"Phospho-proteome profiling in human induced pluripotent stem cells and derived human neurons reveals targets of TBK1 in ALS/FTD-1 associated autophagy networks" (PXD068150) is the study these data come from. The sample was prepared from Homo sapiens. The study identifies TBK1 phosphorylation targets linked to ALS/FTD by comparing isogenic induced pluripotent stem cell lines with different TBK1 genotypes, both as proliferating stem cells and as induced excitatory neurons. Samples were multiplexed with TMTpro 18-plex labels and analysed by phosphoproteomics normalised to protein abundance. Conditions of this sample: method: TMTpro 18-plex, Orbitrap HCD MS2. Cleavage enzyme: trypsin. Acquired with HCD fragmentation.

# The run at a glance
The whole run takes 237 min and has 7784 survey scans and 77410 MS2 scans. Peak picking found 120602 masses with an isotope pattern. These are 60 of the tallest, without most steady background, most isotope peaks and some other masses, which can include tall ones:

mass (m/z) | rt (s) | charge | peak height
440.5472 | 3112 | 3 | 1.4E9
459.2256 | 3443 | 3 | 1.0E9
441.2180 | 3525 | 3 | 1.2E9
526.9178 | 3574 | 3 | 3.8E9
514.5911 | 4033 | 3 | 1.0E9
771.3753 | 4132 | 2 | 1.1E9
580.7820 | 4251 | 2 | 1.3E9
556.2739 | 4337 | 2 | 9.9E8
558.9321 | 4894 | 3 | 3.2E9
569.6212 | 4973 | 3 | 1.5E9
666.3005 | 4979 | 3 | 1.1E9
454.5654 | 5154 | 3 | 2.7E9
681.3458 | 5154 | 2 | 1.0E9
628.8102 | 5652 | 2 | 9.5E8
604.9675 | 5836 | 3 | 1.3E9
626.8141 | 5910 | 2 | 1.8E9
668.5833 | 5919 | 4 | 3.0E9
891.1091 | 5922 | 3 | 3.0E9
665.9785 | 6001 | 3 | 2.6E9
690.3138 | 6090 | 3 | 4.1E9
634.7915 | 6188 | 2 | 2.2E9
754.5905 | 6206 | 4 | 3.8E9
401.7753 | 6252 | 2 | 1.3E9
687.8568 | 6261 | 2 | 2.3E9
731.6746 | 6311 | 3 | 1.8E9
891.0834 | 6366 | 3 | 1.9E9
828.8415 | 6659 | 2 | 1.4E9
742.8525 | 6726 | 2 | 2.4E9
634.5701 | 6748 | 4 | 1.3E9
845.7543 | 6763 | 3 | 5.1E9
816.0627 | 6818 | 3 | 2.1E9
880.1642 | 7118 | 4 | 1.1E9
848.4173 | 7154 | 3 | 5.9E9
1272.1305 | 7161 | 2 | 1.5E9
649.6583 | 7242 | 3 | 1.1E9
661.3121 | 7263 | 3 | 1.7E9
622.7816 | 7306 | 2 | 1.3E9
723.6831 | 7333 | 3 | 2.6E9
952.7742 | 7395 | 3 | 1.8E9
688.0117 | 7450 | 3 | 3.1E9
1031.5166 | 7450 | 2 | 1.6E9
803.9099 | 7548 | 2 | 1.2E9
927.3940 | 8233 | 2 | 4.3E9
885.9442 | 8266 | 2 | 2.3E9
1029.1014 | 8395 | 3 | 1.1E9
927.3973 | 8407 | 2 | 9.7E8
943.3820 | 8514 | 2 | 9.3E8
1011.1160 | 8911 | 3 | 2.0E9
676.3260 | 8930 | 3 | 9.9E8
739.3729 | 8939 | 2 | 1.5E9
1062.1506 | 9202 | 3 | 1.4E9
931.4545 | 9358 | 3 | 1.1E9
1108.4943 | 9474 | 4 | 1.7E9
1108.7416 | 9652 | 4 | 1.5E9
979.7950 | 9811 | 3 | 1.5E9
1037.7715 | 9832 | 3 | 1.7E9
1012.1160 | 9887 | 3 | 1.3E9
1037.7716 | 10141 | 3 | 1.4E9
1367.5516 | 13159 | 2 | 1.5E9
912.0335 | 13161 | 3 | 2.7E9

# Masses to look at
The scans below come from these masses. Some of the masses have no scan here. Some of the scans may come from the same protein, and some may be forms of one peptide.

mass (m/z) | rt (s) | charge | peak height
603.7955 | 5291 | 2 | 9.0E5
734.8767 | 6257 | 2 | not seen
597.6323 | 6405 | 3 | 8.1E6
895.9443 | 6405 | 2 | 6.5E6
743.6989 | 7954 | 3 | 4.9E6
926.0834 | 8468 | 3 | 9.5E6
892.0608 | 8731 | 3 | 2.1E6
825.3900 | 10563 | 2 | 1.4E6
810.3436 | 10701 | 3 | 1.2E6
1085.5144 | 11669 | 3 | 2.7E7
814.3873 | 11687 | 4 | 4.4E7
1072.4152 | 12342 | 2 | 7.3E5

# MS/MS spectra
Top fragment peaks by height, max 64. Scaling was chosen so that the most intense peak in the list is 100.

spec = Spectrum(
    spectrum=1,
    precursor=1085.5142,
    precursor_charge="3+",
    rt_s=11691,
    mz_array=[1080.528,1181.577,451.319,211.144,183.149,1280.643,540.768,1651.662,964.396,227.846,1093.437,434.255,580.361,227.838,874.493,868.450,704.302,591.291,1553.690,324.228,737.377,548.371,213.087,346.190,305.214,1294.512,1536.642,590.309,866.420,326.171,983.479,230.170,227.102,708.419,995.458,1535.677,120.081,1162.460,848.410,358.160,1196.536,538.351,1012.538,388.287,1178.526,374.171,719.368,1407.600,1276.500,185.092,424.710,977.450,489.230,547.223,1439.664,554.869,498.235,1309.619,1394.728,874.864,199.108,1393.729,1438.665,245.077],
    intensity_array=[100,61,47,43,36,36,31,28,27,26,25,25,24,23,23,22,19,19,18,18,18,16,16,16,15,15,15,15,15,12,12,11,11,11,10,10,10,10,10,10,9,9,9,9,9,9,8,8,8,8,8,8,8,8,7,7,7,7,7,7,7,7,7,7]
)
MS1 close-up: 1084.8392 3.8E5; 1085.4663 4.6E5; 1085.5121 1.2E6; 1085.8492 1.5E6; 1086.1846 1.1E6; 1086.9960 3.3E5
Peak assignments: 451.319 y1 | 580.361 y2 | 708.419 y3 | 868.450 y4 | 983.479 y5 | 1080.528 y6 | 540.768 y6²⁺ | 1181.577 y7 | 591.291 y7²⁺ | 1280.643 y8 | 1393.729 y9 | 434.255 b1 | 964.396 b5 | 1093.437 b6 | 1294.512 b8 | 1407.600 b9 | 1536.642 b10 | 1651.662 b11 | 590.309 b3-H3PO4 | 737.377 b4-H3PO4 | 866.420 b5-H3PO4 | 995.458 b6-H3PO4 | 1162.460 b7-H2O | 1196.536 b8-H3PO4 | 1276.500 b8-H2O | 1309.619 b9-H3PO4 | 1438.665 b10-H3PO4 | 1553.690 b11-H3PO4 | 183.149 internal PL-CO | 185.092 internal DP-CO | 199.108 internal TP | 211.144 internal PL | 213.087 internal DP | 245.077 internal ED | 324.228 internal PLI | 326.171 internal DPL | 358.160 internal IED | 120.081 imm F | 305.214 whole tag | 1394.728 y9 13C | 1439.664 b10-H3PO4 13C
Proposed peptide: [TMTpro]-ESS[Phospho]FEESNIEDPLIVTPDC[Carbamidomethyl]QEK[TMTpro], moderate, 65%; else [TMTpro]-ES[Phospho]SFEESNIEDPLIVTPDC[Carbamidomethyl]QEK[TMTpro], very low, 30%

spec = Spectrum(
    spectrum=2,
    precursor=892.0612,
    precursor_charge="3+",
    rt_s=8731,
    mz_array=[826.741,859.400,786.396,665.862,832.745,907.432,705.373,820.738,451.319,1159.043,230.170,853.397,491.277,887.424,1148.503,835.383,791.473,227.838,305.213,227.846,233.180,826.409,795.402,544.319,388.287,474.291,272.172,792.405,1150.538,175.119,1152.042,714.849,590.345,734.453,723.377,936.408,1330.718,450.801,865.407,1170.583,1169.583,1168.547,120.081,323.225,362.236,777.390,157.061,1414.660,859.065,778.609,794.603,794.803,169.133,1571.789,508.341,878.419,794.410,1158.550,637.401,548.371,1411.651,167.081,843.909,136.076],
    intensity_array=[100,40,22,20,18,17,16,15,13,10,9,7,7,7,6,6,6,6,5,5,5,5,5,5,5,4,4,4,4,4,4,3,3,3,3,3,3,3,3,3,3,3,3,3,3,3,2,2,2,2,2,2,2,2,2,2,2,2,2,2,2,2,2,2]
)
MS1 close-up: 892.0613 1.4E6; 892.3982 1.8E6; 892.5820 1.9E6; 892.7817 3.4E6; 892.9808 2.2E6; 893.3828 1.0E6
Peak assignments: 451.319 y1 | 637.401 y2 | 734.453 y3 | 791.473 y4 | 474.291 y5²⁺ | 714.849 y10²⁺ | 362.236 b1 | 491.277 b2 | 590.345 b3 | 705.373 b4 | 544.319 y7-H3PO4²⁺ | 1330.718 y10-H3PO4 | 665.862 y10-H3PO4²⁺ | 723.377 y11-H3PO4²⁺ | 795.402 y13-H3PO4²⁺ | 835.383 y13-H2O²⁺ | 936.408 y15-H3PO4²⁺ | 1148.503 b9-H3PO4 | 859.400 precursor-H3PO4³⁺ | 305.213 whole tag
Proposed peptide: [TMTpro]-GEVDS[Phospho]N[Deamidated]GSDGGEAS[Phospho]RGPWK[TMTpro], high, 90%

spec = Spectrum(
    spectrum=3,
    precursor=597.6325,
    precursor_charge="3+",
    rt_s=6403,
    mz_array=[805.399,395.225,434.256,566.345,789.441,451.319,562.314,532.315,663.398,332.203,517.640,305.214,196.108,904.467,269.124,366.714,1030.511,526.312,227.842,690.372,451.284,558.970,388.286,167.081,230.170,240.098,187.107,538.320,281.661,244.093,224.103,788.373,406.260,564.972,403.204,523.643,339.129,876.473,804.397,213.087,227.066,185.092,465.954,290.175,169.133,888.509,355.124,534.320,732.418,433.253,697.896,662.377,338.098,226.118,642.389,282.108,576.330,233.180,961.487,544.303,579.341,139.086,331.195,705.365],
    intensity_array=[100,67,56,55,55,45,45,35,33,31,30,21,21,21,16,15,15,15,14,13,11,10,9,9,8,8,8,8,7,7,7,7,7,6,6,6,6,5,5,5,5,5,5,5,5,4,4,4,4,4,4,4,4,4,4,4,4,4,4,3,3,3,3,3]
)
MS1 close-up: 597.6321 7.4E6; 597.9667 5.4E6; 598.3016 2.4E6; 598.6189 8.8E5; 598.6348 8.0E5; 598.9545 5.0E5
Peak assignments: 451.319 y1 | 566.345 y2 | 663.398 y3 | 332.203 y3²⁺ | 434.256 b1 | 562.314 b2 | 690.372 b3 | 805.399 b4 | 904.467 b5 | 961.487 b6 | 732.418 y4-H3PO4 | 366.714 y4-H3PO4²⁺ | 789.441 y5-H3PO4 | 395.225 y5-H3PO4²⁺ | 888.509 y6-H3PO4 | 544.303 b2-H2O | 788.373 b4-NH3 | 1030.511 b7-H3PO4 | 406.260 a1 | 534.320 a2 | 662.377 a3 | 876.473 a5 | 564.972 precursor-H3PO4³⁺ | 185.092 internal PD-CO | 213.087 internal PD | 244.093 internal QD | 305.214 whole tag
Proposed peptide: [TMTpro]-EQQDVGS[Phospho]PDK[TMTpro], very high, 99%

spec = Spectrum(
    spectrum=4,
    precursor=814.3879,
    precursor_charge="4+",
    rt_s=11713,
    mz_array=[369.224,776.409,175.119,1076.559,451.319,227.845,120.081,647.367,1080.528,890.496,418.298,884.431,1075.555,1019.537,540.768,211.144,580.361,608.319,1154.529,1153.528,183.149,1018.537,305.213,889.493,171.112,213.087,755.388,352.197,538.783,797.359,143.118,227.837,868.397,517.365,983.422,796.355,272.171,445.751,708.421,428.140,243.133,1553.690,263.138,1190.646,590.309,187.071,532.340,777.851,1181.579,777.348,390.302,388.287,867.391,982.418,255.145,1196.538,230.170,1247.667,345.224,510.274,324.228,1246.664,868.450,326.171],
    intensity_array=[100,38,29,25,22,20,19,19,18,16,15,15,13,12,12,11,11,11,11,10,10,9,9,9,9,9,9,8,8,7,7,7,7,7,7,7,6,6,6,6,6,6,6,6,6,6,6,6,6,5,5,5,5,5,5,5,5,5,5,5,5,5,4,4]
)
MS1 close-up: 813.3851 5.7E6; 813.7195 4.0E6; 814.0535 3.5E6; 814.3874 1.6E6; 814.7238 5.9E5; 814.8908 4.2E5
Peak assignments: 451.319 y1 | 580.361 y2 | 708.421 y3 | 868.450 y4 | 1080.528 y6 | 540.768 y6²⁺ | 1181.579 y7 | 608.319 b3 | 755.388 b4 | 884.431 b5 | 590.309 b3-H2O | 1196.538 b8-H3PO4 | 1553.690 b11-H3PO4 | 324.228 internal PLI | 326.171 internal DPL | 120.081 imm F | 305.213 whole tag
Proposed peptide: [TMTpro]-ESSFEES[Phospho]NIEDPLIVTPDC[Carbamidomethyl]QEK[TMTpro], very high, 98%

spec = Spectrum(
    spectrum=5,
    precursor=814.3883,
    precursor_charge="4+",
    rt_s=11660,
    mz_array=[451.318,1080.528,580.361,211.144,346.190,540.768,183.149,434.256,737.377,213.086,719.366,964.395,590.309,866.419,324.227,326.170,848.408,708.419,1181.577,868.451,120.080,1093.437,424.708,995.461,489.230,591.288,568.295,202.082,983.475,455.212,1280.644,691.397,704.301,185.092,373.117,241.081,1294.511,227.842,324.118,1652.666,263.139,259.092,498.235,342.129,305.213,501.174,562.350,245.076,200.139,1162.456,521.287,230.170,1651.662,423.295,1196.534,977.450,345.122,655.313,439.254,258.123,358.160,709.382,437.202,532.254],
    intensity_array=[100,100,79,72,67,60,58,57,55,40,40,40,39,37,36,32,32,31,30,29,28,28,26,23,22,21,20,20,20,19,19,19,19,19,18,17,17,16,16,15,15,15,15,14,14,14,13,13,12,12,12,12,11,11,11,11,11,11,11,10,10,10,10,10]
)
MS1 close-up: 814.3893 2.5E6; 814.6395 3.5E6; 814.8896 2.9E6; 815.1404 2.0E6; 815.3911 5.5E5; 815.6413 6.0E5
Same precursor as scan 4. A modification may sit on another residue here, which would move the fragments between the two sites. The peaks in common include that scan's y1, y2, y3, y4, y6, y6²⁺ and y7.
Peak assignments: 451.318 y1 | 580.361 y2 | 708.419 y3 | 868.451 y4 | 983.475 y5 | 1080.528 y6 | 540.768 y6²⁺ | 1181.577 y7 | 591.288 y7²⁺ | 1280.644 y8 | 434.256 b1 | 521.287 b2 | 964.395 b5 | 1093.437 b6 | 1294.511 b8 | 1651.662 b11 | 562.350 y2-H2O | 691.397 y3-NH3 | 532.254 y6-NH3²⁺ | 590.309 b3-H3PO4 | 737.377 b4-H3PO4 | 866.419 b5-H3PO4 | 995.461 b6-H3PO4 | 1162.456 b7-H2O | 1196.534 b8-H3PO4 | 183.149 internal PL-CO | 185.092 internal DP-CO | 202.082 internal SN | 211.144 internal PL | 213.086 internal DP | 241.081 internal EE-H2O | 245.076 internal ED | 259.092 internal EE | 324.118 internal EDP-H2O | 324.227 internal PLI | 326.170 internal DPL | 342.129 internal EDP | 358.160 internal IED | 373.117 internal PDC[Carbamidomethyl] | 423.295 internal PLIV | 439.254 internal DPLI | 455.212 internal IEDP | 501.174 internal PDC[Carbamidomethyl]Q | 120.080 imm F | 305.213 whole tag | 1652.666 b11 13C
Proposed peptide: [TMTpro]-ESS[Phospho]FEESNIEDPLIVTPDC[Carbamidomethyl]QEK[TMTpro], high, 95%

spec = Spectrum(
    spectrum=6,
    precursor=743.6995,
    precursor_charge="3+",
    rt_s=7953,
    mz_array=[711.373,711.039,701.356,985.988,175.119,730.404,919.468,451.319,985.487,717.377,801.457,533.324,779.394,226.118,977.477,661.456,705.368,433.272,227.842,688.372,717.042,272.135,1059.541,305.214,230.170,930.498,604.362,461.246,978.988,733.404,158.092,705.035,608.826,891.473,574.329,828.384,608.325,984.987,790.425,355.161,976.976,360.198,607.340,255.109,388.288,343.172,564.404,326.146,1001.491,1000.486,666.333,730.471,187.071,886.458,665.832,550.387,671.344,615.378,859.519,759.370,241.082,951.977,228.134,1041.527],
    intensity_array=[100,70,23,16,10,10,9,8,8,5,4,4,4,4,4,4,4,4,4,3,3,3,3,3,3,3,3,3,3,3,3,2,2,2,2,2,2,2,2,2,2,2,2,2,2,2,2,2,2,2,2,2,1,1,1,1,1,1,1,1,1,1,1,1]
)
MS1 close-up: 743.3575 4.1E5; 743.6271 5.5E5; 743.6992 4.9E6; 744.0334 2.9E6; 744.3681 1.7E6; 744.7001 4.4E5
Peak assignments: 175.119 y1 | 360.198 y3 | 461.246 y4 | 574.329 y5 | 688.372 y6 | 801.457 y7 | 930.498 y8 | 1059.541 y9 | 608.325 y10²⁺ | 701.356 y12²⁺ | 433.272 b1 | 828.384 b4 | 158.092 y1-NH3 | 272.135 y2-NH3 | 343.172 y3-NH3 | 671.344 y6-NH3 | 1041.527 y9-H2O | 615.378 b3-H3PO4 | 730.404 b4-H3PO4 | 665.832 b9-H3PO4²⁺ | 779.394 b11-H3PO4²⁺ | 886.458 b13-H3PO4²⁺ | 711.039 precursor-H3PO4³⁺ | 187.071 internal GE | 228.134 internal LN | 305.214 whole tag | 608.826 y10²⁺ 13C | 666.333 b9-H3PO4²⁺ 13C | 711.373 precursor-H3PO4³⁺ 13C
Proposed peptide: [TMTpro]-QIS[Phospho]DGEREELNLTANR, very high, 99%

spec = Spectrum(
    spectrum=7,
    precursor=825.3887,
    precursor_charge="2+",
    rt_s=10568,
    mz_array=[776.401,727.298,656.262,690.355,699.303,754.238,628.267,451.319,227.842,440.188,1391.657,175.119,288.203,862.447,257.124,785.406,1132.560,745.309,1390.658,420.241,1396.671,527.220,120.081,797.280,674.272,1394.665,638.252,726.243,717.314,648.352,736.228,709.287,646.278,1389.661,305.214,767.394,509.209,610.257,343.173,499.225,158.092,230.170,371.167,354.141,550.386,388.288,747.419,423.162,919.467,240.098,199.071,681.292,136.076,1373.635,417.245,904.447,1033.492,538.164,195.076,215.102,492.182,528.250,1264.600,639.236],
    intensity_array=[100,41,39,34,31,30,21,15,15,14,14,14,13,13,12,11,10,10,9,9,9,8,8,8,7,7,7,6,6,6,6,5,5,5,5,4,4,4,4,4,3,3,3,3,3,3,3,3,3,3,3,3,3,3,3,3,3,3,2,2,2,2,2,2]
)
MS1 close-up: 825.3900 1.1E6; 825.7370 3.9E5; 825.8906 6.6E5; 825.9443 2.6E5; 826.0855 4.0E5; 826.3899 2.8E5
Peak assignments: 175.119 y1 | 288.203 y2 | 417.245 y3 | 420.241 b1 | 648.352 b3 | 747.419 b4 | 862.447 b5 | 919.467 b6 | 158.092 y1-NH3 | 690.355 y6-H3PO4 | 904.447 y8-H3PO4 | 1033.492 y9-H3PO4 | 1132.560 y10-H3PO4 | 1264.600 b9-H3PO4 | 776.401 precursor-H3PO4²⁺ | 120.081 imm F | 305.214 whole tag
Proposed peptide: [TMTpro]-DVEVDGFS[Phospho]ELR, very high, 99%

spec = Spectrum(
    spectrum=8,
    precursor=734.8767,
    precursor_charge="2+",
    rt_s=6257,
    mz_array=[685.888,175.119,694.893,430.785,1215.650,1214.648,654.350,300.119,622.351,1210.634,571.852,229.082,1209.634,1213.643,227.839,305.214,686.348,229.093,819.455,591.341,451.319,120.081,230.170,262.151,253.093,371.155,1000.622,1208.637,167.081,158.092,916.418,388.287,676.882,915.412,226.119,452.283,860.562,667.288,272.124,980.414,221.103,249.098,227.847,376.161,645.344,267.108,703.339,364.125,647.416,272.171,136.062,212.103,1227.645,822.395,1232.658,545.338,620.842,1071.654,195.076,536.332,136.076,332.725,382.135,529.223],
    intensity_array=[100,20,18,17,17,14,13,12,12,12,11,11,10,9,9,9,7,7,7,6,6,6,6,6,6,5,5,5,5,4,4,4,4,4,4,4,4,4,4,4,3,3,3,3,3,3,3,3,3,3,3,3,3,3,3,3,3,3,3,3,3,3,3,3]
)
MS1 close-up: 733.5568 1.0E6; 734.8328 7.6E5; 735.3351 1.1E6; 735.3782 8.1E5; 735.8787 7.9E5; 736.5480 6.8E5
Peak assignments: 175.119 y1 | 860.562 y5 | 430.785 y5²⁺ | 620.842 y9²⁺ | 229.082 b2 | 300.119 b3 | 371.155 b4 | 158.092 y1-NH3 | 647.416 y3-NH3 | 1000.622 y7-H3PO4 | 1071.654 y8-H3PO4 | 536.332 y8-H3PO4²⁺ | 571.852 y9-H3PO4²⁺ | 272.124 a3 | 685.888 precursor-H3PO4²⁺ | 364.125 internal S[Phospho]PV | 305.214 whole tag
Proposed peptide: [Acetyl]-ADAAAS[Phospho]PVGK[TMTpro]R, very high, 99%

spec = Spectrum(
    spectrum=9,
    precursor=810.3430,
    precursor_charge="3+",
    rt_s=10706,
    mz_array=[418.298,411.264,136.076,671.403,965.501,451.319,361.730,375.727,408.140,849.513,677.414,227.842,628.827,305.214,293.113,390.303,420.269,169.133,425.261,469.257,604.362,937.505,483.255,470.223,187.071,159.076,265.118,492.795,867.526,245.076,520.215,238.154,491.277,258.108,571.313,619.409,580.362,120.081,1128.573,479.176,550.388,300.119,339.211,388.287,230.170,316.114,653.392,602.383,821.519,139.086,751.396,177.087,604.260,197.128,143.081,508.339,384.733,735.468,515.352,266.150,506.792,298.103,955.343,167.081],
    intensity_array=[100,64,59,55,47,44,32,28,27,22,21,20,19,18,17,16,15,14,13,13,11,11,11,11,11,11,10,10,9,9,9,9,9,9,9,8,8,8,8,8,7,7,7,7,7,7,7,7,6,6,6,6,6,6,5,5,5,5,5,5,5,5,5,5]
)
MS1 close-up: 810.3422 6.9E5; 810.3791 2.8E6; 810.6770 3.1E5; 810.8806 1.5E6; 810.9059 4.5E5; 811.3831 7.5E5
Peak assignments: 451.319 y1 | 580.362 y2 | 677.414 y3 | 339.211 y3²⁺ | 491.277 b2 | 604.362 b3 | 751.396 b4 | 120.081 imm F | 305.214 whole tag
Proposed peptide: [TMTpro]-GELM[Oxidation]FDDSSDS[Phospho]S[Phospho]PEK[TMTpro] via the M+1 peak, very low, 20%; else [TMTpro]-GELM[Oxidation]FDDS[Phospho]SDSS[Phospho]PEK[TMTpro] via the M+1 peak, very low, 15%; else [TMTpro]-GELM[Oxidation]FDDSS[Phospho]DSS[Phospho]PEK[TMTpro] via the M+1 peak, very low, 10%

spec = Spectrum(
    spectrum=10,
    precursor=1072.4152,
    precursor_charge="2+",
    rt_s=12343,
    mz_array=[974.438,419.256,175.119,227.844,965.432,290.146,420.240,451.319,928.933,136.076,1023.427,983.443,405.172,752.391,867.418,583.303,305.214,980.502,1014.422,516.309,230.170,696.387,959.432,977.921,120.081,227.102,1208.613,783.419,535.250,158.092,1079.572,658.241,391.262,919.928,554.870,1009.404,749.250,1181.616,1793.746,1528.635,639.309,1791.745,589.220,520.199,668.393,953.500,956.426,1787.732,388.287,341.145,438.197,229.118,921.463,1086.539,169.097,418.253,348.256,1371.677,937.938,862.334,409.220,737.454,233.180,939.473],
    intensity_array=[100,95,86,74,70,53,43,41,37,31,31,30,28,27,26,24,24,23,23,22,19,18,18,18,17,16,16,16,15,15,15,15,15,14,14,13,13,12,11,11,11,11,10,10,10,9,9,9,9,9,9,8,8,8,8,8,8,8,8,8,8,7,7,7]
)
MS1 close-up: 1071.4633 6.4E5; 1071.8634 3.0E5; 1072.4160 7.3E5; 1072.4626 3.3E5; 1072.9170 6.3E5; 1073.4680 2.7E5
Peak assignments: 175.119 y1 | 290.146 y2 | 405.172 y3 | 520.199 y4 | 420.240 b1 | 583.303 b2 | 696.387 b3 | 783.419 b4 | 158.092 y1-NH3 | 589.220 y5-H3PO4 | 749.250 y6-H3PO4 | 862.334 y7-H3PO4 | 1009.404 y8-H3PO4 | 939.473 b6-H3PO4 | 1086.539 b7-H3PO4 | 668.393 a3 | 1023.427 precursor-H3PO4²⁺ | 120.081 imm F | 136.076 imm Y | 305.214 whole tag
Proposed peptide: [TMTpro]-DYLSSS[Phospho]FLC[Carbamidomethyl]S[Phospho]DDDR, low, 60%; else [TMTpro]-DYLSS[Phospho]SFLC[Carbamidomethyl]S[Phospho]DDDR, low, 40%

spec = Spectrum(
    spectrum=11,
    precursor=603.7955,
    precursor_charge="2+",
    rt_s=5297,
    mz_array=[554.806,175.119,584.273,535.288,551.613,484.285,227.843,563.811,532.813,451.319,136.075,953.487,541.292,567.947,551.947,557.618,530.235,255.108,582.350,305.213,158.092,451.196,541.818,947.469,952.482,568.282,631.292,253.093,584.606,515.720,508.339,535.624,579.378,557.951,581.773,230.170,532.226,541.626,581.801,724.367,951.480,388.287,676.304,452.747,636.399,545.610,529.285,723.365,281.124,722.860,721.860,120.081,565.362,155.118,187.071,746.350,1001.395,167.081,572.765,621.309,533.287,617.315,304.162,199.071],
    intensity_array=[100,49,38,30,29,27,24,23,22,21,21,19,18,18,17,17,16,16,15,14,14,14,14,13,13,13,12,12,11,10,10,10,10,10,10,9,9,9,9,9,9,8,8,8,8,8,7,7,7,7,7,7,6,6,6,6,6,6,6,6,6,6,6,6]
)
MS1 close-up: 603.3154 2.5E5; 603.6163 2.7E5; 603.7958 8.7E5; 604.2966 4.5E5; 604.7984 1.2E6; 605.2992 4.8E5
Peak assignments: no ion series assigned
Proposed peptide: none found

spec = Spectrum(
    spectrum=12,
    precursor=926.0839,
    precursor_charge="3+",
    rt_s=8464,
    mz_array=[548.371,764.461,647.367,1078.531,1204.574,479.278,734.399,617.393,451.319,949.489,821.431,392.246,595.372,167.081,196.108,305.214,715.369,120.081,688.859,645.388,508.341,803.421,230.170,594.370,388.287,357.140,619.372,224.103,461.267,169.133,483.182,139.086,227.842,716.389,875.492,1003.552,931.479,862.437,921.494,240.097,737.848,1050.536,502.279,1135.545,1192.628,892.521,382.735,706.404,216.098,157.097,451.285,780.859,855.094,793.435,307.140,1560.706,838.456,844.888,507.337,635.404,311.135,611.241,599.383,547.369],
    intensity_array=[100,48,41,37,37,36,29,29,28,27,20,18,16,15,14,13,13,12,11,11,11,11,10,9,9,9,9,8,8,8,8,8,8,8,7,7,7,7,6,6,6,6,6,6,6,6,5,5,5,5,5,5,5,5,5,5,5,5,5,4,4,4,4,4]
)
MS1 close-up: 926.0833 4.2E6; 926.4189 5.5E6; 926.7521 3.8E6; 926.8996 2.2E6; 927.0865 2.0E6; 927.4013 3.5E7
Peak assignments: 451.319 y1 | 548.371 y2 | 715.369 y3 | 862.437 y4 | 737.848 y10²⁺ | 392.246 b1 | 479.278 b2 | 647.367 b4 | 734.399 b5 | 821.431 b6 | 949.489 b7 | 1078.531 b8 | 1135.545 b9 | 617.393 y3-H3PO4 | 764.461 y4-H3PO4 | 382.735 y4-H3PO4²⁺ | 892.521 y5-H3PO4 | 1192.628 y8-H3PO4 | 688.859 y10-H3PO4²⁺ | 461.267 b2-H2O | 716.389 b5-H2O | 803.421 b6-H2O | 931.479 b7-H2O | 1204.574 b10-H3PO4 | 1560.706 b14-H3PO4 | 451.285 a2 | 619.372 a4 | 706.404 a5 | 793.435 a6 | 921.494 a7 | 1050.536 a8 | 216.098 internal SQ | 357.140 internal PSGD | 120.081 imm F | 305.214 whole tag
Proposed peptide: [TMTpro]-SSPASSQEGS[Phospho]PSGDQQFS[Phospho]PK[TMTpro], very high, 99%

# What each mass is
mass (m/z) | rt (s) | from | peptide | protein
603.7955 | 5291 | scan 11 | unknown | -
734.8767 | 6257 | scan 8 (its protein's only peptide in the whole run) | [Acetyl]-ADAAAS[Phospho]PVGK[TMTpro]R | KDM3B (rests on one peptide)
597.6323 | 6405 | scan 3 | [TMTpro]-EQQDVGS[Phospho]PDK[TMTpro] | WNK2
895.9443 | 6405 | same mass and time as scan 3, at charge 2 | [TMTpro]-EQQDVGS[Phospho]PDK[TMTpro] | WNK2
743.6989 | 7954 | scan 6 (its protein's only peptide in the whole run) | [TMTpro]-QIS[Phospho]DGEREELNLTANR | BAG2 (rests on one peptide)
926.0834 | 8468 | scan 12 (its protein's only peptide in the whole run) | [TMTpro]-SSPASSQEGS[Phospho]PSGDQQFS[Phospho]PK[TMTpro] | PAXIP1 (rests on one peptide)
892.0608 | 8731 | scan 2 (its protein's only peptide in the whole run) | [TMTpro]-GEVDS[Phospho]N[Deamidated]GSDGGEAS[Phospho]RGPWK[TMTpro] | KDM3B (rests on one peptide)
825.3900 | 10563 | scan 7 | [TMTpro]-DVEVDGFS[Phospho]ELR | PARP1
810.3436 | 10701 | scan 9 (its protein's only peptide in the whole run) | [TMTpro]-GELM[Oxidation]FDDSSDS[Phospho]S[Phospho]PEK[TMTpro] via the M+1 peak (only a guess) | PAXIP1, if the peptide is right (rests on one peptide)
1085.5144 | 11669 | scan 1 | [TMTpro]-ESS[Phospho]FEESNIEDPLIVTPDC[Carbamidomethyl]QEK[TMTpro] (site uncertain) | MASTL
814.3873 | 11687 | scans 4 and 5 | [TMTpro]-ESSFEES[Phospho]NIEDPLIVTPDC[Carbamidomethyl]QEK[TMTpro] | MASTL
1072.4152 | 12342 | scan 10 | [TMTpro]-DYLSSS[Phospho]FLC[Carbamidomethyl]S[Phospho]DDDR (site uncertain) | MASTL

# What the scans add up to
- Scans 1, 4, 5 and 10: 2 peptides of Serine/threonine-protein kinase greatwall (MASTL, Q96GX5). These scans cover residues 547-560 and 596-617 of its 879 residues.
- Scans 2 and 8: 2 peptides of Lysine-specific demethylase 3B (KDM3B, Q7LBC6). These scans cover residues 2-12 and 307-325 of its 1761 residues.